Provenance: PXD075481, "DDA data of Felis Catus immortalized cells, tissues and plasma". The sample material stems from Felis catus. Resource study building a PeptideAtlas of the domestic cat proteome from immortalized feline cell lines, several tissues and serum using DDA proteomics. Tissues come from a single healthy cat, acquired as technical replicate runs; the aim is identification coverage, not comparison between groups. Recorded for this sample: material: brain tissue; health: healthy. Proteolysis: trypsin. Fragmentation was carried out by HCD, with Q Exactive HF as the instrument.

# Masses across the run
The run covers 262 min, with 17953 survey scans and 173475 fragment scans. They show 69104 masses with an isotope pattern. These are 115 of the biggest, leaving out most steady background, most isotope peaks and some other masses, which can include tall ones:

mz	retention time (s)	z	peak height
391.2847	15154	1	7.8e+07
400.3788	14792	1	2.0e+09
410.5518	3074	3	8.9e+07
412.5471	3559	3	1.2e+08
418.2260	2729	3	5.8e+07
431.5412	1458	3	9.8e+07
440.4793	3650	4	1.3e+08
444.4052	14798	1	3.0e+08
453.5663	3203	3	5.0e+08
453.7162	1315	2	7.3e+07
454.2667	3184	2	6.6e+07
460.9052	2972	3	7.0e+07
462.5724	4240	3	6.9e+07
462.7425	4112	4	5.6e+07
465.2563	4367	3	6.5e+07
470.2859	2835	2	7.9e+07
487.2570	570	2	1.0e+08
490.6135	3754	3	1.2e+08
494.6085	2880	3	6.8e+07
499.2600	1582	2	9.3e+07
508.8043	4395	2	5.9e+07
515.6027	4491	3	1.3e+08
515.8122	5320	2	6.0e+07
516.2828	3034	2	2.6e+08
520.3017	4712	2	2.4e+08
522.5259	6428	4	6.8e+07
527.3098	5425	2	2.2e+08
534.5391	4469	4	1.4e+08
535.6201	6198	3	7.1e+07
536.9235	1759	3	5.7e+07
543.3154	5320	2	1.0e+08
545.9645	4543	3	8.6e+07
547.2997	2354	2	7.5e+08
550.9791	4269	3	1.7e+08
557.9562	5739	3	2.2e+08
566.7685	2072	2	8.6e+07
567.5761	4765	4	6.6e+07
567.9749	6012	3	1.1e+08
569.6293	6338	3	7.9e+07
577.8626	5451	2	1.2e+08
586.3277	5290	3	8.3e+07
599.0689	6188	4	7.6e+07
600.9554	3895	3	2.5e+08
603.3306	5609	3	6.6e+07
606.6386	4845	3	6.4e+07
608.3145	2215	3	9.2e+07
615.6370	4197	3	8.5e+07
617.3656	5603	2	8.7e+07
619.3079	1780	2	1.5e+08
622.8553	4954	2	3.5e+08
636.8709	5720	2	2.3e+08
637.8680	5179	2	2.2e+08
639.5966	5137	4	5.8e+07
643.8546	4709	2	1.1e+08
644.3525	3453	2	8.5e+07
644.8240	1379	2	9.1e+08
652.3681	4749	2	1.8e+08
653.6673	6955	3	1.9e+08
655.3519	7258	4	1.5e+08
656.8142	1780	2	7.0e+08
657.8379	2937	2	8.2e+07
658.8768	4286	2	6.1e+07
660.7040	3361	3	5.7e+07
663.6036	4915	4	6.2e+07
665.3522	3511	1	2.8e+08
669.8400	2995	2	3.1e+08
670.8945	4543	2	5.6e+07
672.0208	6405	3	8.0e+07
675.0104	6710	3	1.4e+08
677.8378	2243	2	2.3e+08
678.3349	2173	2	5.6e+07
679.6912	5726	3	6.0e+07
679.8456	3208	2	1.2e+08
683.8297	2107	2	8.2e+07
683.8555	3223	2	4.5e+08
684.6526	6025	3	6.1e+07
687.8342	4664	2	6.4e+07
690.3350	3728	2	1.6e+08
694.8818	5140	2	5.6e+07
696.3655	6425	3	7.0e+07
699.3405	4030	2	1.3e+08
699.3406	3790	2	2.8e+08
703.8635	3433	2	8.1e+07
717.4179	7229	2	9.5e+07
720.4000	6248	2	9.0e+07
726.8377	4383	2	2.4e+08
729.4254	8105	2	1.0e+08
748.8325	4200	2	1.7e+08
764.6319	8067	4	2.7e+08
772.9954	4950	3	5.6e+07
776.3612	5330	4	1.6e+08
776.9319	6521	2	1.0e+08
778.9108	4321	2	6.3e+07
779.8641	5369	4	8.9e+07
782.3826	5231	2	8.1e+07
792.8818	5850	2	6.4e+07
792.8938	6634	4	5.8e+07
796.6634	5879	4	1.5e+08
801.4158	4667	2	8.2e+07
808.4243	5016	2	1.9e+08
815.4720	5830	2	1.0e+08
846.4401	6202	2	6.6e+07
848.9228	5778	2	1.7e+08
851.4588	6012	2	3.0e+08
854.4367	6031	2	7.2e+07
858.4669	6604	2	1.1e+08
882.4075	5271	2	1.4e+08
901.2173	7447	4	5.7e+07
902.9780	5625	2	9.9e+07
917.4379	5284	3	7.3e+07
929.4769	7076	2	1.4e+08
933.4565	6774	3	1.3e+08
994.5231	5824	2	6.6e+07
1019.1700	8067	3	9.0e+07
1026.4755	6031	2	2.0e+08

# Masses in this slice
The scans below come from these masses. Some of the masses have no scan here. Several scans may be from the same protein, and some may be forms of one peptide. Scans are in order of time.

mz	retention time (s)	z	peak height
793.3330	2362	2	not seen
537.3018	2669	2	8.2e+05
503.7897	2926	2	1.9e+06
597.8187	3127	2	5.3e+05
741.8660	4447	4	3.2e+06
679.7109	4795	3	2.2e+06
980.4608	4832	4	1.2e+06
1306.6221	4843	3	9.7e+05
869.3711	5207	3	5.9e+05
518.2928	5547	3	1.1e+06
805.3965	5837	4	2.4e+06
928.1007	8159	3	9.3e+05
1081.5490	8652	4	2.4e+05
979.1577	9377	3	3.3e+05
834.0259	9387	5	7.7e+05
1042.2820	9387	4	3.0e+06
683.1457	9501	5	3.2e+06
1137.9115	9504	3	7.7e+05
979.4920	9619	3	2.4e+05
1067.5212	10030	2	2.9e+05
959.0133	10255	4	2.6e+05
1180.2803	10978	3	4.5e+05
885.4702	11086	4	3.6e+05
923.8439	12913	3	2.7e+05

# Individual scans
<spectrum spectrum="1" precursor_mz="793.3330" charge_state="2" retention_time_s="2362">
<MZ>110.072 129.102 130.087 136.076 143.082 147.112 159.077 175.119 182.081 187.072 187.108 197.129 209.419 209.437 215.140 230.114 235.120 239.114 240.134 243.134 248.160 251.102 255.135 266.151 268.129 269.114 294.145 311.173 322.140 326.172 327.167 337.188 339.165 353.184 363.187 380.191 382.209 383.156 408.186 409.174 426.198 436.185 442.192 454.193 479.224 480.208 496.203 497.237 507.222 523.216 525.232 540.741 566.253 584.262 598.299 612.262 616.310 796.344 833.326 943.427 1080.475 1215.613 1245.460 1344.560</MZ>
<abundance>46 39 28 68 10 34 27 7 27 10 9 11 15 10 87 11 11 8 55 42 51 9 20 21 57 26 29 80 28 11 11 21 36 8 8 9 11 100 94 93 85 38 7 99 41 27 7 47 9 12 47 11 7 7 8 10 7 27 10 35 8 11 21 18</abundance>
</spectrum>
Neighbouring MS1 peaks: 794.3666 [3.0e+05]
Matched peaks: 147.112: y(1) +K; 248.160: y(2) +T; 363.187: y(3) +D; 523.216: y(4) +C[Carbamidomethyl]; 383.156: y(7)^2+ +GAN; 454.193: b(3) +C[Carbamidomethyl]RH; 129.102: y(1)-18; 130.087: y(1)-17; 436.185: b(3)-18; 426.198: a(3); 110.072: H immonium; 136.076: Y immonium
Top hit: C[Carbamidomethyl]RHGYFGANC[Carbamidomethyl]DTK (75%)

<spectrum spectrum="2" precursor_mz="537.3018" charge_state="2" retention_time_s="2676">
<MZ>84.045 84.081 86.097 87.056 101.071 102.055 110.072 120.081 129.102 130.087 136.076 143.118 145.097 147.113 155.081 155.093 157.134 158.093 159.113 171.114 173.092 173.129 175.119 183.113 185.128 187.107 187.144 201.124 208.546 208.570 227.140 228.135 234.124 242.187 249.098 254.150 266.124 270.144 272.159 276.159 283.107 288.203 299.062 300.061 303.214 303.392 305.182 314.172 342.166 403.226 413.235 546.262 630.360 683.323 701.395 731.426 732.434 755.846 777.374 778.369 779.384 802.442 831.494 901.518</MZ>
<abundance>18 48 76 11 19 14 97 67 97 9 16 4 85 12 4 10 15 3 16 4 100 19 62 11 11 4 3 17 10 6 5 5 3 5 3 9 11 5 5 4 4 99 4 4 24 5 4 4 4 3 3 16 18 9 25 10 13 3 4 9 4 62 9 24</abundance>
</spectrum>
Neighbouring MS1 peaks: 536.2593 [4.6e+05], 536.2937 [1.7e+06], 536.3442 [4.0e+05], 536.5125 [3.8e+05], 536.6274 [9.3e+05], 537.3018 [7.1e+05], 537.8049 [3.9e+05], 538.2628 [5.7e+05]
Matched peaks: 175.119: y(1) +R; 288.203: y(2) +I; 403.226: y(3) +D; 630.360: y(5) +NL; 701.395: y(6) +A; 802.442: y(7) +T; 901.518: y(8) +V; 173.092: b(2) +TA; 272.159: b(3) +V; 158.093: y(1)-17; 155.081: b(2)-18; 254.150: b(3)-18; 145.097: a(2); 143.118: int. AV-28; 171.114: int. AV; 173.129: int. VT-28; 183.113: int. VT-18; 201.124: int. VT; 228.135: int. NL; 86.097: L/I immonium; 87.056: N immonium
Top hit: TAVTANLDIR (99%)

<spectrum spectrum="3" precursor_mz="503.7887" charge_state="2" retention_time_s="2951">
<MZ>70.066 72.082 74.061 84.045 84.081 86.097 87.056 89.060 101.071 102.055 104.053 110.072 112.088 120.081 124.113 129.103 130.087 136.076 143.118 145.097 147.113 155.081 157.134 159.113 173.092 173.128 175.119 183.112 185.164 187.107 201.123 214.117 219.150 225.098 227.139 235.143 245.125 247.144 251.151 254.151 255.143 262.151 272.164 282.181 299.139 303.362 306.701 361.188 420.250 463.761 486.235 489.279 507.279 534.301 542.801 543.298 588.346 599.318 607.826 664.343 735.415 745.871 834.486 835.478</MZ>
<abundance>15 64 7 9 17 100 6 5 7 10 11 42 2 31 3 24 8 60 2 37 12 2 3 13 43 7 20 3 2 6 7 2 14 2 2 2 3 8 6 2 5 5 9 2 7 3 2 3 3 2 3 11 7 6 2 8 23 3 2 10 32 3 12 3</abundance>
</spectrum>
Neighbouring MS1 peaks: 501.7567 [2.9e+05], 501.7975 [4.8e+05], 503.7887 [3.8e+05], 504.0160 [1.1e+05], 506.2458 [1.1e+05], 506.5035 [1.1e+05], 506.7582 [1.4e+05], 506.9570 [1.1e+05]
Matched peaks: 175.119: y(1) +R; 262.151: y(2) +S; 489.279: y(4) +NI; 588.346: y(5) +V; 735.415: y(6) +F; 834.486: y(7) +V; 173.092: b(2) +TA; 272.164: b(3) +V; 245.125: y(2)-17; 155.081: b(2)-18; 254.151: b(3)-18; 74.061: a(1); 145.097: a(2); 173.128: int. IS-28; 183.112: int. IS-18; 201.123: int. IS; 214.117: int. VN; 219.150: int. VF-28; 247.144: int. VF; 361.188: int. FVN; 72.082: V immonium; 86.097: L/I immonium; 87.056: N immonium; 112.088: R-17 immonium; 120.081: F immonium
Top hit: TAVFVNISR (99%)

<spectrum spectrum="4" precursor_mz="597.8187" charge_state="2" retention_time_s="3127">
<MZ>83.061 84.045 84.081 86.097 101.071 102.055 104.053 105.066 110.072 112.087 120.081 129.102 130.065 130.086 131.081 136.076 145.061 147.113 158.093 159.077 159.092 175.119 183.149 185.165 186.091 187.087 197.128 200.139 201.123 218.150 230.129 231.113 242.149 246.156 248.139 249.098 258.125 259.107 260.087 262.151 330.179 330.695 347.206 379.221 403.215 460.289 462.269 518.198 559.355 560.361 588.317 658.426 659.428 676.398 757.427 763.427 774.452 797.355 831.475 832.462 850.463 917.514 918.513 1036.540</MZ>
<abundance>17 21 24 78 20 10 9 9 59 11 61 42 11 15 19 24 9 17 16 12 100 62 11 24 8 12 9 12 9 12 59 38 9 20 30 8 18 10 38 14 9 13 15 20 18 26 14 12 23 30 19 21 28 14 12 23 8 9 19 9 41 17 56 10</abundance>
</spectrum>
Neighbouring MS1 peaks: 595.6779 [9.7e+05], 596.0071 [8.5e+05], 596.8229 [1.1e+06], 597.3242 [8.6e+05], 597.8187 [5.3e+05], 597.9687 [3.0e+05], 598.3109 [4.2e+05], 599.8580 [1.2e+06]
Matched peaks: 175.119: y(1) +R; 262.151: y(2) +S; 462.269: y(4) +TV; 676.398: y(6) +TL; 763.427: y(7) +S; 850.463: y(8) +S; 1036.540: y(9) +W; 159.077: b(2) +SA; 158.093: y(1)-17; 131.081: a(2); 86.097: L/I immonium; 112.087: R-17 immonium; 159.092: W immonium
Top hit: SAWSSTLTVSR (99%)
Another precursor seems to contribute: QFSGDVVLTAR/2 at m/z 596.82, with 246.156: y(2); 347.206: y(3); 460.289: y(4); 559.355: y(5); 658.426: y(6)

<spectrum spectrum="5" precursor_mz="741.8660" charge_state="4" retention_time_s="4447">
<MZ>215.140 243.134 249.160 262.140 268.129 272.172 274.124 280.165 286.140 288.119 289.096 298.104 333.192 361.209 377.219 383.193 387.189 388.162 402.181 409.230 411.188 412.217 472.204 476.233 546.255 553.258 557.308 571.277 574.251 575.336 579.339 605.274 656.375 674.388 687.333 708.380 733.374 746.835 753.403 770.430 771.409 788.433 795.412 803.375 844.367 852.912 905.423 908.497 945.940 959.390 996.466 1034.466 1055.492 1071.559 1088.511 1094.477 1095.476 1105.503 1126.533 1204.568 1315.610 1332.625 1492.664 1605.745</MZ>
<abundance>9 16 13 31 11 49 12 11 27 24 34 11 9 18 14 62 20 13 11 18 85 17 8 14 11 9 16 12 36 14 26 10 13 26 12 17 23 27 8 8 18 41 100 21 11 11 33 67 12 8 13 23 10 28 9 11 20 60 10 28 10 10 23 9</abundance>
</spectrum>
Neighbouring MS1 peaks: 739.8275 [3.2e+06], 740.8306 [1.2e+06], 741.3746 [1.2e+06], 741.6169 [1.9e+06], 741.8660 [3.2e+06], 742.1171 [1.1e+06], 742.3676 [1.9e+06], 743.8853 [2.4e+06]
Matched peaks: no ion series assigned
Top hit: no reliable match

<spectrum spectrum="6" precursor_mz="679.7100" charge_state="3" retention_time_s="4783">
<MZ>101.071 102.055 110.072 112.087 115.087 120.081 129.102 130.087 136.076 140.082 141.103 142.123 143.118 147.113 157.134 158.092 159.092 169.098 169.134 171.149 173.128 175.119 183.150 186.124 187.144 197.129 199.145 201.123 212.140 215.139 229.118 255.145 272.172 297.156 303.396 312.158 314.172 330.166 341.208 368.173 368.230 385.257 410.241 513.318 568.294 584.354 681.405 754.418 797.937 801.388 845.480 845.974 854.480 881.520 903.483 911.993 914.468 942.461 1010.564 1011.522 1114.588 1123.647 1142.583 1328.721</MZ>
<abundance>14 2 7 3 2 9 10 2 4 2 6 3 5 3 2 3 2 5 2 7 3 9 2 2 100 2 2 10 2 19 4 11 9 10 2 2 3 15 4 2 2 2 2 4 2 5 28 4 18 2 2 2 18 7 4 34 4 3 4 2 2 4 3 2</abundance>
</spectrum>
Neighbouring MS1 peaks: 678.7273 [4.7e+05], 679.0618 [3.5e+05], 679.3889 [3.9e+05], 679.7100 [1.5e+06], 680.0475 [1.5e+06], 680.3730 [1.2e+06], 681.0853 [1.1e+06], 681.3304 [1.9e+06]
Matched peaks: 175.119: y(1) +R; 272.172: y(2) +P; 385.257: y(3) +L; 513.318: y(4) +Q; 584.354: y(5) +A; 681.405: y(6) +P; 341.208: y(6)^2+; 881.520: y(8) +SL; 1010.564: y(9) +E; 1123.647: y(10) +L; 754.418: y(13)^2+ +NNR; 797.937: y(14)^2+ +S; 854.480: y(15)^2+ +I; 911.993: y(16)^2+ +D; 215.139: b(2) +TL; 330.166: b(3) +D; 914.468: b(8); 158.092: y(1)-17; 255.145: y(2)-17; 368.230: y(3)-17; 845.480: y(15)-18^2+; 845.974: y(15)-17^2+; 903.483: y(16)-17^2+; 197.129: b(2)-18; 312.158: b(3)-18; 187.144: a(2); 141.103: int. PA-28; 169.098: int. PA; 173.128: int. IS-28; 201.123: int. IS; 229.118: int. LD; 297.156: int. PAQ; 410.241: int. LPAQ; 101.071: Q immonium; 102.055: E immonium; 112.087: R-17 immonium
Top hit: TLDISNNRLESLPAQLPR (99%)

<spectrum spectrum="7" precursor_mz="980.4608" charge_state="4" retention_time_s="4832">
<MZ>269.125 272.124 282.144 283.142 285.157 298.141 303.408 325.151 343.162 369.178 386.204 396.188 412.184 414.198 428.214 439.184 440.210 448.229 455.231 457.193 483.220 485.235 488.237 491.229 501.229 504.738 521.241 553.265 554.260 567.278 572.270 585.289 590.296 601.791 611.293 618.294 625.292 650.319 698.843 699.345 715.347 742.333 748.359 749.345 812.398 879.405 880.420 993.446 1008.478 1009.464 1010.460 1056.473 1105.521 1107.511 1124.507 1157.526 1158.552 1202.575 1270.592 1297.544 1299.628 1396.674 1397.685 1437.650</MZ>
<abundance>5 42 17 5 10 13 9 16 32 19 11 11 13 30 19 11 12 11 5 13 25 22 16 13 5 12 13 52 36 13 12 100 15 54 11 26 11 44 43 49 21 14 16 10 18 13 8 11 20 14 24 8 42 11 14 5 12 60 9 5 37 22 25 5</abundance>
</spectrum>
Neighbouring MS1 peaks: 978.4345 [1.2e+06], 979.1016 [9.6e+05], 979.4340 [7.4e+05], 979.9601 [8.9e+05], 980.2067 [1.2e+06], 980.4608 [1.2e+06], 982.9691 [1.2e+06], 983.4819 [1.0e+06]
Matched peaks: 488.237: y(4); 585.289: y(5) +P; 748.359: y(6) +Y; 1008.478: y(8) +PY; 504.738: y(8)^2+; 1105.521: y(9) +P; 553.265: y(9)^2+; 1202.575: y(10) +P; 601.791: y(10)^2+; 1299.628: y(11) +P; 650.319: y(11)^2+; 1396.674: y(12) +P; 698.843: y(12)^2+; 272.124: b(3) +AAE; 343.162: b(4) +A; 414.198: b(5) +A; 485.235: b(6) +A; 572.270: b(7) +S; 567.278: y(5)-18; 325.151: b(4)-18; 396.188: b(5)-18; 554.260: b(7)-18; 625.292: b(8)-18; 386.204: a(5); 269.125: int. NPG; 428.214: int. PTTQ; 439.184: int. PPED; 448.229: int. PHNV; 455.231: int. PPPY; 521.241: int. PPYY; 611.293: int. PHNVY; 618.294: int. PPPYY; 715.347: int. PPPPYY; 742.333: int. PHNVYM; 699.345: y(12)^2+ isotope; 1397.685: y(12) isotope
Top hit: AAEAAASAYYNPGNPHNVYMPTTQPPPPPYYPPEDK via the M+3 peak (55%); or AAEAAASAYYNPGNPHN[Deamidated]VYMPTTQPPPPPYYPPEDK via the M+2 peak (10%); or AAEAAASAYYN[Deamidated]PGNPHNVYMPTTQPPPPPYYPPEDK via the M+2 peak (10%); or AAEAAASAYYNPGN[Deamidated]PHNVYMPTTQPPPPPYYPPEDK via the M+2 peak (10%)
The 1 Da shift has two readings: isotope or deamidation.

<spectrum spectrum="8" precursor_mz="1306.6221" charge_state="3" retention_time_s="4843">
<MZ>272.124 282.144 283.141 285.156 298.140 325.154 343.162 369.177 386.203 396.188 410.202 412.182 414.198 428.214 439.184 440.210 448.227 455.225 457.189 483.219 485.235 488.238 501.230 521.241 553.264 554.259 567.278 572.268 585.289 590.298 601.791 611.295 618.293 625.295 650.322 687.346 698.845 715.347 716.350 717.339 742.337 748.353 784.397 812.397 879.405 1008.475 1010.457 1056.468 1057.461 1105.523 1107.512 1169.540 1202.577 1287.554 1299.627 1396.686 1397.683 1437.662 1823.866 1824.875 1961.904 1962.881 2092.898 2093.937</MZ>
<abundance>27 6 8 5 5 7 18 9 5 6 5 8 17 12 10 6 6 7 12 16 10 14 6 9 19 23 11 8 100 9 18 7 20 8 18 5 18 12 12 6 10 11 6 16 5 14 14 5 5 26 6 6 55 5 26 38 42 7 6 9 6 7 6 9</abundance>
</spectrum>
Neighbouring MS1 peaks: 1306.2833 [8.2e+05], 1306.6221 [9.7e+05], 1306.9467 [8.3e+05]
Matched peaks: 488.238: y(4); 585.289: y(5) +P; 748.353: y(6) +Y; 1008.475: y(8) +PY; 1105.523: y(9) +P; 553.264: y(9)^2+; 1202.577: y(10) +P; 601.791: y(10)^2+; 1299.627: y(11) +P; 650.322: y(11)^2+; 1396.686: y(12) +P; 698.845: y(12)^2+; 272.124: b(3) +AAE; 343.162: b(4) +A; 414.198: b(5) +A; 485.235: b(6) +A; 572.268: b(7) +S; 567.278: y(5)-18; 325.154: b(4)-18; 396.188: b(5)-18; 554.259: b(7)-18; 625.295: b(8)-18; 386.203: a(5); 428.214: int. PTTQ; 439.184: int. PPED; 521.241: int. PPYY; 611.295: int. PHNVY; 618.293: int. PPPYY; 715.347: int. PPPPYY; 742.337: int. PHNVYM; 716.350: int. PPPPYY isotope; 1397.683: y(12) isotope
Top hit: AAEAAASAYYNPGNPHNVYMPTTQPPPPPYYPPEDK via the M+2 peak (50%); or AAEAAASAYYNPGNPHN[Deamidated]VYMPTTQPPPPPYYPPEDK via the M+1 peak (10%); or AAEAAASAYYN[Deamidated]PGNPHNVYMPTTQPPPPPYYPPEDK via the M+1 peak (10%); or AAEAAASAYYNPGN[Deamidated]PHNVYMPTTQPPPPPYYPPEDK via the M+1 peak (10%)
The 1 Da shift has two readings: isotope or deamidation.

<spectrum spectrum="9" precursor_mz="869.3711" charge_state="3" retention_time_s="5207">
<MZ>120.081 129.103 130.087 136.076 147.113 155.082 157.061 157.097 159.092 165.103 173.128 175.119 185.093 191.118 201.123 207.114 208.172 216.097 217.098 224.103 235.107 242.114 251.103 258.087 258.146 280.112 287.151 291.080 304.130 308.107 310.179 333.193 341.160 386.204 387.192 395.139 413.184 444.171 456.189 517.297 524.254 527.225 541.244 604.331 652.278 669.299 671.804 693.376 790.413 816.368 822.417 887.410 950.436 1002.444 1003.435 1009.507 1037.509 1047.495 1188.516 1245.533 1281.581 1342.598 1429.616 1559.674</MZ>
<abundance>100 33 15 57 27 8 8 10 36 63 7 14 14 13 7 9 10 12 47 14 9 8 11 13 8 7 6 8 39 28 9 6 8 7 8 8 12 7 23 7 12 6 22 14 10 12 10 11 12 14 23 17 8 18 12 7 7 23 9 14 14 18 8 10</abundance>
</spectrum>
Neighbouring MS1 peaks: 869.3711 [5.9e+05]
Matched peaks: 147.113: y(1) +K; 517.297: y(4) +LQE; 604.331: y(5) +S; 790.413: y(6) +W; 950.436: y(7) +C[Carbamidomethyl]; 1047.495: y(8) +P; 524.254: y(8)^2+; 693.376: b(5); 822.417: b(6) +E; 1037.509: b(8) +SQ; 1281.581: b(10) +ED; 1559.674: b(12) +YD; 129.103: y(1)-18; 130.087: y(1)-17; 258.146: y(2)-18; 386.204: y(3)-18; 387.192: y(3)-17; 287.151: b(2)-17; 1009.507: a(8); 444.171: int. PC[Carbamidomethyl]W; 120.081: F immonium; 136.076: Y immonium; 159.092: W immonium
Top hit: FREFLESQEDYDPC[Carbamidomethyl]WSLQEK (90%)

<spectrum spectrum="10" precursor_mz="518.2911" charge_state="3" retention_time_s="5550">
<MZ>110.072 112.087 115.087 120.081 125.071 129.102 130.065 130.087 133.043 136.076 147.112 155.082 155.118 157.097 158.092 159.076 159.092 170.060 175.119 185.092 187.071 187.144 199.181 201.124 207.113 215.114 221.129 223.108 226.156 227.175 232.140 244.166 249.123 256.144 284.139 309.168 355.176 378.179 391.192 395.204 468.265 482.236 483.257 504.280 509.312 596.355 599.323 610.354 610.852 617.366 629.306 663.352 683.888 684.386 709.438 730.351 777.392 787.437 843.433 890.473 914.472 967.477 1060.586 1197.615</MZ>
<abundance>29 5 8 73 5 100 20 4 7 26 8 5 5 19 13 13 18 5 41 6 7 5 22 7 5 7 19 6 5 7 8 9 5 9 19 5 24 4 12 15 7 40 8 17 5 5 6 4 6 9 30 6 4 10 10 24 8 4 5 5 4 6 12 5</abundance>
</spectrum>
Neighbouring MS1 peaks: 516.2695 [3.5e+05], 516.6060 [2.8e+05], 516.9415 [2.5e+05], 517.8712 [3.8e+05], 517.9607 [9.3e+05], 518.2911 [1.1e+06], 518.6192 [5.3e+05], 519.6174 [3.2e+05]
Matched peaks: 175.119: y(1) +R; 391.192: y(3) +TD; 504.280: y(4) +L; 617.366: y(5) +L; 777.392: y(6) +C[Carbamidomethyl]; 890.473: y(7) +L; 1060.586: y(9) +GL; 599.323: y(10)^2+ +H; 157.097: b(2) +GV; 663.352: b(8); 158.092: y(1)-17; 129.102: a(2); 110.072: H immonium; 112.087: R-17 immonium; 133.043: C(cam) immonium
Top hit: GVAGAHGLLC[Carbamidomethyl]LLTDR (90%)

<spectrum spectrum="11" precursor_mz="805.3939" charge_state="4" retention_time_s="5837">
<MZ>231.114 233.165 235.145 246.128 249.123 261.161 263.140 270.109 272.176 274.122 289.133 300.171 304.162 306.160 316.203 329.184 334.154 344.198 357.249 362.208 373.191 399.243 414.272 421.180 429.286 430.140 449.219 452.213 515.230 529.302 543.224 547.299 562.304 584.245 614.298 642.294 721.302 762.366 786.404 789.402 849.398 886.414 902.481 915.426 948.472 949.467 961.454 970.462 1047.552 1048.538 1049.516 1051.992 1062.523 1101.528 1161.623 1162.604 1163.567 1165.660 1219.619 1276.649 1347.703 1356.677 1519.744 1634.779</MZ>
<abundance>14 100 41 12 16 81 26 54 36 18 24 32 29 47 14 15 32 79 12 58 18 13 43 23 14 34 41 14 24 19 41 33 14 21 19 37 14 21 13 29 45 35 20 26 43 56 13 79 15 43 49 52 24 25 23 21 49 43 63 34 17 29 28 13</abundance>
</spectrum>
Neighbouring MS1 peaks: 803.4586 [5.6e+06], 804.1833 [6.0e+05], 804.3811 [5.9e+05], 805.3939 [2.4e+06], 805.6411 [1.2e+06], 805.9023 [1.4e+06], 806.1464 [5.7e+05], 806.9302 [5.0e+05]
Matched peaks: 304.162: y(2) +ER; 762.366: y(6); 849.398: y(7) +S; 948.472: y(8) +V; 1049.516: y(9) +T; 1162.604: y(10) +L; 1219.619: y(11) +G; 1356.677: y(12) +H; 1519.744: y(13) +Y; 1634.779: y(14) +D; 886.414: y(15)^2+ +H; 970.462: y(17)^2+ +PA; 1051.992: y(18)^2+ +Y; 1101.528: y(19)^2+ +V; 915.426: y(24)^3+; 261.161: b(2) +IF; 362.208: b(3) +T; 961.454: y(17)-18^2+; 344.198: b(3)-18; 233.165: a(2); 231.114: int. FT-18; 235.145: int. VY-28; 246.128: int. C[Carbamidomethyl]L-28; 249.123: int. FT; 263.140: int. VY; 270.109: int. PGD; 274.122: int. C[Carbamidomethyl]L; 373.191: int. C[Carbamidomethyl]LV; 430.140: int. PGDC[Carbamidomethyl]; 543.224: int. PGDC[Carbamidomethyl]L; 584.245: int. PAHDY; 642.294: int. PGDC[Carbamidomethyl]LV
Top hit: IFTLPGDC[Carbamidomethyl]LVYPAHDYHGLTVSTVEEER (99%)

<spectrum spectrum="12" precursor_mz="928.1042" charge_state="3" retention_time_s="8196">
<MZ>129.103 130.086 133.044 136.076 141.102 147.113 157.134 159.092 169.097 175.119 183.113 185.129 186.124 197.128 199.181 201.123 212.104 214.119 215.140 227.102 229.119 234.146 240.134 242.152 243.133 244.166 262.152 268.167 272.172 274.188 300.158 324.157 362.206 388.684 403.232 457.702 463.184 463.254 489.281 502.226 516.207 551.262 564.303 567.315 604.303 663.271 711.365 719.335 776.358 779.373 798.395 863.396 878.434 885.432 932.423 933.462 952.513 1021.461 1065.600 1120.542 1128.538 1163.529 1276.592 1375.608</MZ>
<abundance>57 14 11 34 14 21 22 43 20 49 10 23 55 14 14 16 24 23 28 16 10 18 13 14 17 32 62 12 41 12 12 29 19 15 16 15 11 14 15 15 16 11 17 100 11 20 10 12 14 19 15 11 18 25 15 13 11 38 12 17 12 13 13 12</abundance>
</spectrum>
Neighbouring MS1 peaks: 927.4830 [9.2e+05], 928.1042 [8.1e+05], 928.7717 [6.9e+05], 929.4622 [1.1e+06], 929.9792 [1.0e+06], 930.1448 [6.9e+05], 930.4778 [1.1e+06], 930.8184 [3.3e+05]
Matched peaks: 147.113: y(1) +K; 234.146: y(2) +S; 362.206: y(4) +GA; 463.254: y(5) +T; 564.303: y(6) +T; 711.365: y(7) +F; 798.395: y(8) +S; 885.432: y(9) +S; 1128.538: y(11) +GW; 1375.608: y(13) +C[Carbamidomethyl]S; 516.207: b(4); 663.271: b(5) +F; 776.358: b(6) +L; 388.684: b(6)^2+; 863.396: b(7) +S; 1021.461: b(9) +SA; 1120.542: b(10) +V; 129.103: y(1)-18; 130.086: y(1)-17; 932.423: b(8)-18; 502.226: b(9)-18^2+; 1276.592: b(12)-18; 133.044: C(cam) immonium; 159.092: W immonium
Top hit: REDDFLSSAVSSLC[Carbamidomethyl]SGWSSFTTGASK (99%)

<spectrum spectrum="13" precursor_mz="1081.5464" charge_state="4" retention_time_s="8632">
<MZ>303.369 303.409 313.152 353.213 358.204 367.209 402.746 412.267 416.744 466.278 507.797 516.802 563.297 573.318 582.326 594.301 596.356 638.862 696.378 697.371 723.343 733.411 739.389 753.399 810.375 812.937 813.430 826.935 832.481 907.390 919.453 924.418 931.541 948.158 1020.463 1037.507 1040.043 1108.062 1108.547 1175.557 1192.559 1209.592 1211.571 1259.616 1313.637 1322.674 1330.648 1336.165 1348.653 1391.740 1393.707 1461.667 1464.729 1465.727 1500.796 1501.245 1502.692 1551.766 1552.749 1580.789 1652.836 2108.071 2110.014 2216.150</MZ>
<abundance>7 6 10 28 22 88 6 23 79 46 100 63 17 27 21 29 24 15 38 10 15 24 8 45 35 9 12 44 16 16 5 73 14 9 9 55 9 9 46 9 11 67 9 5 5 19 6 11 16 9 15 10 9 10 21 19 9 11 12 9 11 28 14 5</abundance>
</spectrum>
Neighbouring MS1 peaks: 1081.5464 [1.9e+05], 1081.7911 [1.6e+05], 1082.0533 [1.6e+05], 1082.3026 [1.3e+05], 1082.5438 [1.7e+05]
Matched peaks: 594.301: y(5); 723.343: y(6) +E; 810.375: y(7) +S; 924.418: y(8) +N; 1037.507: y(9) +L; 1108.547: y(10) +A; 1209.592: y(11) +T; 1322.674: y(12) +I; 1393.707: y(13) +A; 697.371: y(13)^2+; 1464.729: y(14) +A; 1551.766: y(15) +S; 2108.071: y(20); 1336.165: y(25)^2+; 1580.789: y(29)^2+; 412.267: b(4); 596.356: b(6) +PS; 733.411: b(7) +H; 367.209: b(7)^2+; 832.481: b(8) +V; 416.744: b(8)^2+; 931.541: b(9) +V; 466.278: b(9)^2+; 516.802: b(10)^2+ +T; 582.326: b(11)^2+ +M; 638.862: b(12)^2+ +L; 1391.740: b(13) +D; 696.378: b(13)^2+; 753.399: b(14)^2+ +N; 1652.836: b(15) +F; 826.935: b(15)^2+; 1040.043: b(19)^2+; 2216.150: b(20) +H; 739.389: b(20)^3+; 1465.727: b(27)^2+; 1501.245: b(28)^2+ +A; 907.390: y(8)-17; 1020.463: y(9)-17; 1192.559: y(11)-17; 358.204: b(7)-18^2+; 507.797: b(10)-18^2+; 573.318: b(11)-18^2+
Top hit: RAALPSHVVTMLDNFPTN[Deamidated]LHPMSQLSAAITALNSESNFAR (85%)

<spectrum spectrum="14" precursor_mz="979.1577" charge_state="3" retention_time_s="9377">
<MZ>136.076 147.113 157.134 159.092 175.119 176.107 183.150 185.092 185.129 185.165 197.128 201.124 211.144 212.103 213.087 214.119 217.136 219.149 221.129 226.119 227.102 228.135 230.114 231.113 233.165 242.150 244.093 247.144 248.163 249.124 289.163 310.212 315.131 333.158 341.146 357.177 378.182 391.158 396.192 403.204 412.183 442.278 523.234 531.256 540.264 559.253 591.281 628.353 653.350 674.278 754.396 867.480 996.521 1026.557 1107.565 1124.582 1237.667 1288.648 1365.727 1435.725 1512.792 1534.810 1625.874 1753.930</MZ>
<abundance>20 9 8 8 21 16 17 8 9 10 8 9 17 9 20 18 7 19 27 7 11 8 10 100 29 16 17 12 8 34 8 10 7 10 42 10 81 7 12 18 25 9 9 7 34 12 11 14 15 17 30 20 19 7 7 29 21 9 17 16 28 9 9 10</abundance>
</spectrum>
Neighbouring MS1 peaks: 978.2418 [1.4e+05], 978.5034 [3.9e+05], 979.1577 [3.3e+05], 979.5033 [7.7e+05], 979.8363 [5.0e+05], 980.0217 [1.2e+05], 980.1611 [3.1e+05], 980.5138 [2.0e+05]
Matched peaks: 175.119: y(1) +R; 289.163: y(2) +N; 403.204: y(3) +N; 540.264: y(4) +H; 653.350: y(5) +L; 754.396: y(6) +T; 867.480: y(7) +I; 996.521: y(8) +E; 1124.582: y(9) +Q; 1237.667: y(10) +L; 1365.727: y(11) +Q; 1512.792: y(12) +F; 1625.874: y(13) +L; 1753.930: y(14) +Q; 249.124: b(2) +FT; 396.192: b(3) +F; 523.234: y(4)-17; 1107.565: y(9)-17; 231.113: b(2)-18; 378.182: b(3)-18; 221.129: a(2); 183.150: int. IP-28; 185.092: int. PD-28; 211.144: int. IP; 213.087: int. PD; 242.150: int. QL; 244.093: int. DQ; 315.131: int. DQA; 341.146: int. PDQ; 357.177: int. DQL; 391.158: int. FDQ; 412.183: int. PDQA; 559.253: int. PDQAF; 674.278: int. PDQAFD
Top hit: FTFIPDQAFDQLFQLQEITLHNNR (99%)

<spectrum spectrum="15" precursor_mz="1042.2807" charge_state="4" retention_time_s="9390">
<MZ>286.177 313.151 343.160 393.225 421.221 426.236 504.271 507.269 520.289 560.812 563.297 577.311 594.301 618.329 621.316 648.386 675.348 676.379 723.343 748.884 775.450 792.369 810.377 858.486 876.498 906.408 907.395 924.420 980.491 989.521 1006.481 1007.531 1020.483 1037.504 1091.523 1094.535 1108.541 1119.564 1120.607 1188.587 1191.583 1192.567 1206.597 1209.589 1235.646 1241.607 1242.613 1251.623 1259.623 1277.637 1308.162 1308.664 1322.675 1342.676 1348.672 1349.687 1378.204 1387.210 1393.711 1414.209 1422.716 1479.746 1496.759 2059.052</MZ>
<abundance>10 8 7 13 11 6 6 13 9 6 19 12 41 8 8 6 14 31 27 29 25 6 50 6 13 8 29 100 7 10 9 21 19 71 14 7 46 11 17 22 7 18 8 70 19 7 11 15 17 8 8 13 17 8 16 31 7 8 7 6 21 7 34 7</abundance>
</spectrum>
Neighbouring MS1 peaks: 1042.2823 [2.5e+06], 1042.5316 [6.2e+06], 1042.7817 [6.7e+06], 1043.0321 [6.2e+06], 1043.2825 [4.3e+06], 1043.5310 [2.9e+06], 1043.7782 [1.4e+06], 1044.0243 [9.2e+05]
Against scan 13, this peptide measures about 157.06 Da lighter. Recurring here: scan 13's y(6), y(7), y(8), y(9), y(10), y(11), y(12) and y(13). Shifted by that mass, divided by the ion's charge: scan 13's b(20) to 2059.052 (b(19) here), b(27)^2+ to 1387.210 (b(26)^2+ here), b(28)^2+ to 1422.716 (b(27)^2+ here).
Matched peaks: 393.225: y(3) +FAR; 507.269: y(4) +N; 594.301: y(5) +S; 723.343: y(6) +E; 810.377: y(7) +S; 924.420: y(8) +N; 1037.504: y(9) +L; 1108.541: y(10) +A; 1209.589: y(11) +T; 1322.675: y(12) +I; 1393.711: y(13) +A; 577.311: b(6); 676.379: b(7) +V; 775.450: b(8) +V; 876.498: b(9) +T; 1007.531: b(10) +M; 504.271: b(10)^2+; 560.812: b(11)^2+ +L; 1235.646: b(12) +D; 618.329: b(12)^2+; 1349.687: b(13) +N; 675.348: b(13)^2+; 1496.759: b(14) +F; 748.884: b(14)^2+; 2059.052: b(19); 1251.623: b(23)^2+; 1308.162: b(24)^2+ +L; 1387.210: b(26)^2+ +SA; 1422.716: b(27)^2+ +A; 792.369: y(7)-18; 906.408: y(8)-18; 907.395: y(8)-17; 1020.483: y(9)-17; 1091.523: y(10)-17; 1192.567: y(11)-17; 858.486: b(9)-18; 989.521: b(10)-18; 1479.746: b(14)-17; 1242.613: b(23)-18^2+; 1342.676: b(25)-18^2+; 1414.209: b(27)-17^2+; 648.386: a(7); 286.177: int. AIT; 313.151: int. PTN; 343.160: int. LDN; 421.221: int. PSHV; 426.236: int. PTNL; 520.289: int. PSHVV; 563.297: int. PTNLH; 1308.664: b(24)^2+ isotope
Top hit: AALPSHVVTMLDNFPTNLHPMSQLSAAITALNSESNFAR (99%)

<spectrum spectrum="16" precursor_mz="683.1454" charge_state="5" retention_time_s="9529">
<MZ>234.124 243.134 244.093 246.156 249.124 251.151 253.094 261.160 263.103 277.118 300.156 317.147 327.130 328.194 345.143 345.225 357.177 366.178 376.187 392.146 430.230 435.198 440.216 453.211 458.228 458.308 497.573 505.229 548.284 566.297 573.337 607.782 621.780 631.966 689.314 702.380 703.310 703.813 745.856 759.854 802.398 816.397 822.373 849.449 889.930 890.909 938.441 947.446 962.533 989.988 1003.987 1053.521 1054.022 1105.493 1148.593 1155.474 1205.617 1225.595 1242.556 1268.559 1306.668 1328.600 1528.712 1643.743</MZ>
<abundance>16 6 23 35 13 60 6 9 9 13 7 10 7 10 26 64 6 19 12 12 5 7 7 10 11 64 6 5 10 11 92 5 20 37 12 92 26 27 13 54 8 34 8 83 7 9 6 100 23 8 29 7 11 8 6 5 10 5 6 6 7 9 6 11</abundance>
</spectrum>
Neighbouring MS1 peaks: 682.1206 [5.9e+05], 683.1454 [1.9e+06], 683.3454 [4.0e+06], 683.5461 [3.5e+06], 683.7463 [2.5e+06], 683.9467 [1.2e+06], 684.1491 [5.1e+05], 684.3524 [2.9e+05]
Matched peaks: 246.156: y(2) +AR; 345.225: y(3) +V; 458.308: y(4) +I; 573.337: y(5) +D; 702.380: y(6) +E; 849.449: y(7) +F; 962.533: y(8) +L; 1148.593: y(10) +GE; 1205.617: y(11) +G; 1306.668: y(12) +T; 251.151: b(2) +LH; 366.178: b(3) +D; 453.211: b(4) +S; 566.297: b(5) +I; 1105.493: b(10); 1242.556: b(11) +H; 621.780: b(11)^2+; 703.310: b(12)^2+ +Y; 759.854: b(13)^2+ +L; 816.397: b(14)^2+ +I; 889.930: b(15)^2+ +F; 947.446: b(16)^2+ +D; 631.966: b(16)^3+; 1003.987: b(17)^2+ +L; 1053.521: b(18)^2+ +V; 1225.595: b(22)^2+; 435.198: b(4)-18; 548.284: b(5)-18; 938.441: b(16)-18^2+; 243.134: int. EL; 244.093: int. GGE; 249.124: int. FE-28; 253.094: int. HD; 261.160: int. IF; 263.103: int. FD; 277.118: int. FE; 300.156: int. GEL; 345.143: int. TGGE; 357.177: int. GGEL; 376.187: int. IFD; 392.146: int. FED; 505.229: int. LFED; 703.813: b(12)^2+ isotope; 1054.022: b(18)^2+ isotope
Top hit: LHDSISEEGHHYLIFDLVTGGELFEDIVAR (99%)

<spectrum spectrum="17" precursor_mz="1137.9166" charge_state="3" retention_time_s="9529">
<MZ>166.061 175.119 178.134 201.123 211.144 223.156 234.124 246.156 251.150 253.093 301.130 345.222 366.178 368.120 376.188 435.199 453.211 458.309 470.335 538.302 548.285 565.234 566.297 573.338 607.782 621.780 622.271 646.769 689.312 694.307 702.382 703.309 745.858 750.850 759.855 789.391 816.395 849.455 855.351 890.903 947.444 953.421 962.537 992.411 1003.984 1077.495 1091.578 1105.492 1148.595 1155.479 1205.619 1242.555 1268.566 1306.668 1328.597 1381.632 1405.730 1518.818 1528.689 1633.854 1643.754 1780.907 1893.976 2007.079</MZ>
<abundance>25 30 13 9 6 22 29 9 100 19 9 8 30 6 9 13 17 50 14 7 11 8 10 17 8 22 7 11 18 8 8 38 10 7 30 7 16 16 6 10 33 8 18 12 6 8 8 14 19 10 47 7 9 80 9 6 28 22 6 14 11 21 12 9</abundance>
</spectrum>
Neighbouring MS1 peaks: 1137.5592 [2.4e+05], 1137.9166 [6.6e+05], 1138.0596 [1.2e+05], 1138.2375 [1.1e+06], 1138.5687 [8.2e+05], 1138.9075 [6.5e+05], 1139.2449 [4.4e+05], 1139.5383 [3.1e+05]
The same neutral mass as scan 16, in a different charge state and at about the same time. The peaks in common include that scan's y(4), y(5), y(6), y(7), y(8), y(10), y(11) and y(12).
Matched peaks: 175.119: y(1) +R; 246.156: y(2) +A; 345.222: y(3) +V; 458.309: y(4) +I; 573.338: y(5) +D; 702.382: y(6) +E; 849.455: y(7) +F; 962.537: y(8) +L; 1091.578: y(9) +E; 1148.595: y(10) +G; 1205.619: y(11) +G; 1306.668: y(12) +T; 1405.730: y(13) +V; 1518.818: y(14) +L; 1633.854: y(15) +D; 1780.907: y(16) +F; 2007.079: y(18) +LI; 251.150: b(2) +LH; 366.178: b(3) +D; 453.211: b(4) +S; 566.297: b(5) +I; 1105.492: b(10); 1242.555: b(11) +H; 621.780: b(11)^2+; 703.309: b(12)^2+ +Y; 759.855: b(13)^2+ +L; 816.395: b(14)^2+ +I; 947.444: b(16)^2+ +FD; 1003.984: b(17)^2+ +L; 435.199: b(4)-18; 548.285: b(5)-18; 694.307: b(12)-18^2+; 750.850: b(13)-18^2+; 223.156: a(2); 538.302: a(5); 1077.495: a(10); 201.123: int. SI; 253.093: int. HD; 301.130: int. HY; 376.188: int. IFD
Top hit: LHDSISEEGHHYLIFDLVTGGELFEDIVAR (99%)

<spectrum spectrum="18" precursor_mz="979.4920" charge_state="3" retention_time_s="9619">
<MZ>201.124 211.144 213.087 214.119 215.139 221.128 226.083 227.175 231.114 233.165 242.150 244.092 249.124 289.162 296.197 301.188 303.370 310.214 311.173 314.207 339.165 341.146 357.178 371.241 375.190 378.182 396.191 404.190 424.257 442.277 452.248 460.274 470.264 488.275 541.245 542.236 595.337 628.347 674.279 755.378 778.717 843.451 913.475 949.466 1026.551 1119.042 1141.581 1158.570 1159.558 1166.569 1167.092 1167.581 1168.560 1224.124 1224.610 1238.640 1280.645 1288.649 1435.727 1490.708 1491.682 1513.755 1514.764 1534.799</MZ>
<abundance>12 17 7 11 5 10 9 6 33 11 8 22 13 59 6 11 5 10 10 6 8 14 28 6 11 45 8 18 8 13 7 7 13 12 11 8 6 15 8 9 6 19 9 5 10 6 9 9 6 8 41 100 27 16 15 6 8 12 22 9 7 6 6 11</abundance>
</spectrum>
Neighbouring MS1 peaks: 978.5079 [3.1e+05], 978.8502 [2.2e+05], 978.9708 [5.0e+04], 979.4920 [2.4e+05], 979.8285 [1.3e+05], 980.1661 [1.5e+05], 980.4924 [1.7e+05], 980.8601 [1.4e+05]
Relative to scan 14, this peptide measures about 1.00 Da heavier. Shared peaks include that scan's b(2), b(3) and y(2).
Matched peaks: 289.162: y(2) +NR; 404.190: y(3) +N[Deamidated]; 541.245: y(4) +H; 755.378: y(6) +TL; 1238.640: y(10); 1513.755: y(12) +FQ; 249.124: b(2) +FT; 396.191: b(3) +F; 231.114: b(2)-18; 378.182: b(3)-18; 221.128: a(2); 341.146: int. PDQ; 357.178: int. DQL; 674.279: int. PDQAFD; 1514.764: y(12) isotope
Top hit: FTFIPDQAFDQLFQLQEITLHN[Deamidated]NR (85%)

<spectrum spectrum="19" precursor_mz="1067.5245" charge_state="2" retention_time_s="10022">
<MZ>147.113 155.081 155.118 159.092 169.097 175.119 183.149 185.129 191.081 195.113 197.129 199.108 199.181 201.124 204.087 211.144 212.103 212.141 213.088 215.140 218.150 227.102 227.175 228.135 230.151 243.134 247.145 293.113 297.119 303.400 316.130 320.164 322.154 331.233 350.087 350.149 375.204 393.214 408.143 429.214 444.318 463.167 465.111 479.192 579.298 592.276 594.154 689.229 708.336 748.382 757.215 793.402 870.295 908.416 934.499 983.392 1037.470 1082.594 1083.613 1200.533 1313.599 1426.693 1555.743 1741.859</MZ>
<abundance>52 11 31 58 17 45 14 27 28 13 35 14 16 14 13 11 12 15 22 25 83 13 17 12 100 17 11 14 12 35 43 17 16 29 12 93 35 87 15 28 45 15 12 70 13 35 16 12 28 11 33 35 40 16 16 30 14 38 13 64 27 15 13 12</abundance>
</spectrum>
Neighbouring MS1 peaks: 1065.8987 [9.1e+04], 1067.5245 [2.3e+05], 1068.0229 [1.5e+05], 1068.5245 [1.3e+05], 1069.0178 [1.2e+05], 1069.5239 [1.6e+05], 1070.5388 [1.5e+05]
Matched peaks: 147.113: y(1) +K; 218.150: y(2) +A; 331.233: y(3) +I; 444.318: y(4) +L; 793.402: y(7) +CMD; 908.416: y(8) +D; 1037.470: y(9) +E; 1200.533: y(10) +Y; 1313.599: y(11) +I; 1426.693: y(12) +L; 1555.743: y(13) +E; 230.151: b(2) +TK; 393.214: b(3) +Y; 579.298: b(4) +W; 708.336: b(5) +E; 934.499: b(7) +LI; 201.124: y(2)-17; 212.141: b(2)-18; 375.204: b(3)-18; 185.129: int. IA; 199.181: int. LI-28; 215.140: int. EL-28; 227.175: int. LI; 243.134: int. EL; 293.113: int. YE; 316.130: int. WE; 322.154: int. YW-28; 350.087: int. DCM; 350.149: int. YW; 408.143: int. YED; 429.214: int. WEL; 463.167: int. CMDL; 465.111: int. DCMD; 479.192: int. YWE; 592.276: int. YWEL; 159.092: W immonium
Top hit: TKYWELIYEDCMDLIAK (99%)

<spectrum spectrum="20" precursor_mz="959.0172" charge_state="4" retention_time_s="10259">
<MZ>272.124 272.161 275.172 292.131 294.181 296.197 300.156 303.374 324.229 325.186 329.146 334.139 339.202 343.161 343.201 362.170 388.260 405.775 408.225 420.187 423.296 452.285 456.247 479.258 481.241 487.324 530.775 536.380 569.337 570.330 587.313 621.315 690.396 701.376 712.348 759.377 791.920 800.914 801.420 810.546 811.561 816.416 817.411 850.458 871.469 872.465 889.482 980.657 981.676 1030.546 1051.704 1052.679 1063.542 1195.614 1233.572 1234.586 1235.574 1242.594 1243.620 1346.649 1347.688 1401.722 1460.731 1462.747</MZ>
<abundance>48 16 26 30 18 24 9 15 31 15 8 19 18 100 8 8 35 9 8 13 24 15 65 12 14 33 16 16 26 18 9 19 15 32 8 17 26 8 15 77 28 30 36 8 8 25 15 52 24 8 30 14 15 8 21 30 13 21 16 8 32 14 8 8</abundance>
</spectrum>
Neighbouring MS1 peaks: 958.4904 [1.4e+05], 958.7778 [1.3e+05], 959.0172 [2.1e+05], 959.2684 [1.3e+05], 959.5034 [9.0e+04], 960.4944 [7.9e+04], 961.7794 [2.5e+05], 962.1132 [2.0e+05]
Matched peaks: 275.172: y(3) +AGK; 388.260: y(4) +L; 487.324: y(5) +V; 810.546: y(8) +PLI; 405.775: y(8)^2+; 980.657: y(10) +GL; 1051.704: y(11) +A; 889.482: b(8); 800.914: b(15)^2+; 850.458: b(16)^2+ +V; 1462.747: y(28)-18^2+; 759.377: b(7)-17; 871.469: b(8)-18; 872.465: b(8)-17; 1242.594: b(12)-17; 621.315: b(12)-18^2+; 791.920: b(15)-18^2+; 272.124: int. AAE; 300.156: int. GEI; 324.229: int. LPL; 329.146: int. AEQ; 334.139: int. FDA; 339.202: int. AGLP; 362.170: int. DVF; 420.187: int. QYQ; 423.296: int. PLIV; 536.380: int. PLIVL; 690.396: int. PQTIHL; 801.420: b(15)^2+ isotope
Top hit: QAPQTIHLPSGEILDVFDAAEQYQQAGLPLIVLAGK via the M+2 peak (75%); or QAPQTIHLPSGEILDVFDAAEQYQ[Deamidated]QAGLPLIVLAGK via the M+1 peak (5%); or QAPQTIHLPSGEILDVFDAAEQ[Deamidated]YQQAGLPLIVLAGK via the M+1 peak (5%)
The 1 Da shift has two readings: isotope or deamidation.

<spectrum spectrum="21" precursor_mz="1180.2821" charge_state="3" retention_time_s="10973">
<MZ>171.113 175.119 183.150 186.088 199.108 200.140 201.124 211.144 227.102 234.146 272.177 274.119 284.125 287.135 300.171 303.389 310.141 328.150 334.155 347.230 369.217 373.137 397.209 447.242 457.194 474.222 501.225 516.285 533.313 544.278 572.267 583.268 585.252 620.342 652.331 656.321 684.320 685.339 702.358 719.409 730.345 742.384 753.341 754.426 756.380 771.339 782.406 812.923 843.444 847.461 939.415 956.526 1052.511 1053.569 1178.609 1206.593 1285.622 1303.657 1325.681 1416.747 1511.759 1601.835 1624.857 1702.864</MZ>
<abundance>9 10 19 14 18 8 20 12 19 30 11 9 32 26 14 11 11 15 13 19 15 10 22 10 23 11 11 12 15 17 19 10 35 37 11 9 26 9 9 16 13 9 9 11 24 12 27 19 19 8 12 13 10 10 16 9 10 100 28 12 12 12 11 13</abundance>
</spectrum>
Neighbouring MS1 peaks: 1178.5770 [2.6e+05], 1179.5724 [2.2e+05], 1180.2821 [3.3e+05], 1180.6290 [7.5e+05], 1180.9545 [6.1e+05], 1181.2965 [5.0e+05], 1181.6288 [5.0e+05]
Matched peaks: 234.146: y(2) +SK; 347.230: y(3) +L; 533.313: y(4) +W; 620.342: y(5) +S; 719.409: y(6) +V; 847.461: y(7) +Q; 1206.593: y(10) +TEE; 1303.657: y(11) +P; 652.331: y(11)^2+; 1416.747: y(12) +I; 1601.835: y(14) +GQ; 1702.864: y(15) +T; 200.140: b(2) +AK; 572.267: b(6); 782.406: b(8) +PL; 1178.609: b(12); 1325.681: b(13) +F; 1511.759: b(14) +W; 756.380: b(14)^2+; 1624.857: b(15) +L; 812.923: b(15)^2+; 516.285: y(4)-17; 544.278: y(9)-18^2+; 171.113: int. GL; 183.150: int. PL-28; 186.088: int. GQ; 199.108: int. PT; 201.124: int. VT; 211.144: int. PL; 227.102: int. EP; 272.177: int. WL-28; 274.119: int. SW; 284.125: int. PEG; 287.135: int. TGQ; 300.171: int. WL; 310.141: int. PTE-18; 328.150: int. PTE; 334.155: int. FW; 373.137: int. GGEE; 397.209: int. LPEG; 447.242: int. LFW; 457.194: int. PTEE; 585.252: int. PTEEQ; 684.320: int. PTEEQV
Top hit: AKGGEEPLPEGLFWLLVTGQIPTEEQVSWLSK (99%)

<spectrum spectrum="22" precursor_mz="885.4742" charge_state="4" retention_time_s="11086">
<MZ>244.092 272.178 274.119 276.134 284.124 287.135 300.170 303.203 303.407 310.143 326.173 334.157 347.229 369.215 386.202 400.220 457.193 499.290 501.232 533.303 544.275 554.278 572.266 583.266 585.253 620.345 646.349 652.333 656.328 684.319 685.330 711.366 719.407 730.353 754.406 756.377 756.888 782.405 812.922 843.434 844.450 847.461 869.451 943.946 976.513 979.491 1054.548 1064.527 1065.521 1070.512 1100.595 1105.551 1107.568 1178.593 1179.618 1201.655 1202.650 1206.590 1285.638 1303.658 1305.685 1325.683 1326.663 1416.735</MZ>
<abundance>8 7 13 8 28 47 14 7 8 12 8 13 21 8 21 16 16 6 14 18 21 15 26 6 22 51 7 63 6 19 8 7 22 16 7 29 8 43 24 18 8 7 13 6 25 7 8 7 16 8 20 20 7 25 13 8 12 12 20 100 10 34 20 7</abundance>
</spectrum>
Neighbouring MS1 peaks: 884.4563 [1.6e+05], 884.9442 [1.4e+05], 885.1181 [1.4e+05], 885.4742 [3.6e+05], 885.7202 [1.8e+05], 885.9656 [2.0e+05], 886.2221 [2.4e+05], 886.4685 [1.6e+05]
Same neutral mass as scan 21, in a different charge state, but 2 min later. The peaks in common include scan 21's y(4), y(5), y(6), y(7), y(10), y(11), y(11)^2+ and y(12).
Matched peaks: 347.229: y(3) +LSK; 533.303: y(4) +W; 620.345: y(5) +S; 719.407: y(6) +V; 847.461: y(7) +Q; 976.513: y(8) +E; 1105.551: y(9) +E; 1206.590: y(10) +T; 1303.658: y(11) +P; 652.333: y(11)^2+; 1416.735: y(12) +I; 572.266: b(6); 782.405: b(8) +PL; 1065.521: b(11) +PEG; 1178.593: b(12) +L; 1325.683: b(13) +F; 756.377: b(14)^2+ +W; 812.922: b(15)^2+ +L; 869.451: b(16)^2+ +L; 544.275: y(9)-18^2+; 1285.638: y(11)-18; 843.434: y(15)-17^2+; 754.406: a(8); 244.092: int. GGE; 272.178: int. WL-28; 274.119: int. SW; 284.124: int. PEG; 287.135: int. TGQ; 300.170: int. WL; 334.157: int. FW; 386.202: int. VTGQ; 400.220: int. TGQI; 457.193: int. PTEE; 585.253: int. PTEEQ; 684.319: int. PTEEQV; 730.353: int. PEGLFW
Top hit: AKGGEEPLPEGLFWLLVTGQIPTEEQVSWLSK (99%)

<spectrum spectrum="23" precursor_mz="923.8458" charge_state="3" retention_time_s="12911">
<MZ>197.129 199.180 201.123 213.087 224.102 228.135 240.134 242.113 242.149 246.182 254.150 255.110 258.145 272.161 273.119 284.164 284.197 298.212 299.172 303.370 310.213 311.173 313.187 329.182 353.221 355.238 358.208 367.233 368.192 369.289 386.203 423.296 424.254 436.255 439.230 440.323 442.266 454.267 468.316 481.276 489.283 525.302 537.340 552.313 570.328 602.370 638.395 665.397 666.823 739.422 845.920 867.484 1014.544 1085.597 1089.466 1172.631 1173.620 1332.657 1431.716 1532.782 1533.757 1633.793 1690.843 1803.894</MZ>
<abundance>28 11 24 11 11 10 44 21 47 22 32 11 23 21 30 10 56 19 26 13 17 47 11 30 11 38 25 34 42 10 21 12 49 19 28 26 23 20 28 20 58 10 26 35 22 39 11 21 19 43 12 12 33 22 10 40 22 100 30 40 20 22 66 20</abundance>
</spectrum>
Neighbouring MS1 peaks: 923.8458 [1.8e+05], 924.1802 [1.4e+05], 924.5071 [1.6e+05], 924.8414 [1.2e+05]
Matched peaks: 246.182: y(2) +VK; 489.283: y(4) +GW; 602.370: y(5) +L; 739.422: y(6) +H; 867.484: y(7) +Q; 1014.544: y(8) +F; 1085.597: y(9) +A; 1172.631: y(10) +S; 1332.657: y(11) +C[Carbamidomethyl]; 666.823: y(11)^2+; 1431.716: y(12) +V; 1532.782: y(13) +T; 1633.793: y(14) +T; 1690.843: y(15) +G; 845.920: y(15)^2+; 1803.894: y(16) +L; 242.149: b(3) +GAI; 299.172: b(4) +G; 386.203: b(5) +S; 570.328: b(7) +IA; 368.192: b(5)-18; 481.276: b(6)-18; 552.313: b(7)-18; 665.397: b(8)-18; 358.208: a(5); 201.123: int. SI; 240.134: int. IGS-18; 254.150: int. SIA-18; 258.145: int. IGS; 272.161: int. SIA; 284.197: int. LLG; 298.212: int. IAL; 329.182: int. AIGS
Top hit: GAIGSIALLGLLGTTVC[Carbamidomethyl]SAFQHLGWVK (99%)

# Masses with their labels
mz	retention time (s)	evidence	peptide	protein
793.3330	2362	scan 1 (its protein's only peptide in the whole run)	C[Carbamidomethyl]RHGYFGANC[Carbamidomethyl]DTK (uncertain)	SCARF2, if the peptide is right (rests on one peptide)
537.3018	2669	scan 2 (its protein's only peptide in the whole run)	TAVTANLDIR	CHL1 (rests on one peptide)
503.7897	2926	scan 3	TAVFVNISR	GRHPR
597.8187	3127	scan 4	SAWSSTLTVSR	DLGAP1
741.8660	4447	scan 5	unknown	-
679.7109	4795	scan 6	TLDISNNRLESLPAQLPR	OMG
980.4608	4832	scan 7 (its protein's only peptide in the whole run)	AAEAAASAYYNPGNPHNVYMPTTQPPPPPYYPPEDK via the M+3 peak (uncertain)	WBP2NL (rests on one peptide)
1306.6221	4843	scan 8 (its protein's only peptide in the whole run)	AAEAAASAYYNPGNPHNVYMPTTQPPPPPYYPPEDK via the M+2 peak (uncertain)	WBP2NL, if the peptide is right (rests on one peptide)
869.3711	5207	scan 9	FREFLESQEDYDPC[Carbamidomethyl]WSLQEK	ARFGAP1
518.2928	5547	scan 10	GVAGAHGLLC[Carbamidomethyl]LLTDR	GRHPR
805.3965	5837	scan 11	IFTLPGDC[Carbamidomethyl]LVYPAHDYHGLTVSTVEEER	ETHE1
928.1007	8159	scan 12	REDDFLSSAVSSLC[Carbamidomethyl]SGWSSFTTGASK	ARFGAP1
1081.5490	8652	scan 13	RAALPSHVVTMLDNFPTN[Deamidated]LHPMSQLSAAITALNSESNFAR	Citrate synthase (A0ABI7ZYG6)
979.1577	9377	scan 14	FTFIPDQAFDQLFQLQEITLHNNR	OMG
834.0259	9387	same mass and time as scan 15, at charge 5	AALPSHVVTMLDNFPTNLHPMSQLSAAITALNSESNFAR	Citrate synthase (A0ABI7ZYG6)
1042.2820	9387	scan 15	AALPSHVVTMLDNFPTNLHPMSQLSAAITALNSESNFAR	Citrate synthase (A0ABI7ZYG6)
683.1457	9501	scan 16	LHDSISEEGHHYLIFDLVTGGELFEDIVAR	CAMK2A
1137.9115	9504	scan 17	LHDSISEEGHHYLIFDLVTGGELFEDIVAR	CAMK2A
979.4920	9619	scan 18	FTFIPDQAFDQLFQLQEITLHN[Deamidated]NR	OMG
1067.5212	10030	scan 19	TKYWELIYEDCMDLIAK	Citrate synthase (A0ABI7ZYG6)
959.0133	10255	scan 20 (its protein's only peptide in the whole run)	QAPQTIHLPSGEILDVFDAAEQYQQAGLPLIVLAGK via the M+2 peak (uncertain)	ACO1 (rests on one peptide)
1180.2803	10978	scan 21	AKGGEEPLPEGLFWLLVTGQIPTEEQVSWLSK	Citrate synthase (A0ABI7ZYG6)
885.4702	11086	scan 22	AKGGEEPLPEGLFWLLVTGQIPTEEQVSWLSK	Citrate synthase (A0ABI7ZYG6)
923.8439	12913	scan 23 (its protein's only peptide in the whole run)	GAIGSIALLGLLGTTVC[Carbamidomethyl]SAFQHLGWVK	MGST3 (rests on one peptide)

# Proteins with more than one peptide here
- Scans 3 and 10: 2 peptides of Glyoxylate and hydroxypyruvate reductase (GRHPR, A0ABI7WNE2). These scans cover residues 146-160 and 335-343 of its 426 residues.
- Scans 6, 14 and 18: 2 peptides of LRRNT domain-containing protein (OMG, A0ABI7Z744). These scans cover residues 85-102 and 206-229 of its 443 residues.
- Scans 9 and 12: 2 peptides of Arf-GAP domain-containing protein (ARFGAP1, A0ABI7WFX5). These scans cover residues 83-102 and 195-220 of its 424 residues.
- Scans 13, 15, 19, 21 and 22: 4 peptides of Citrate synthase (CS, A0ABI7ZYG6). These scans cover residues 122-153, 158-197 and 206-222 of its 480 residues.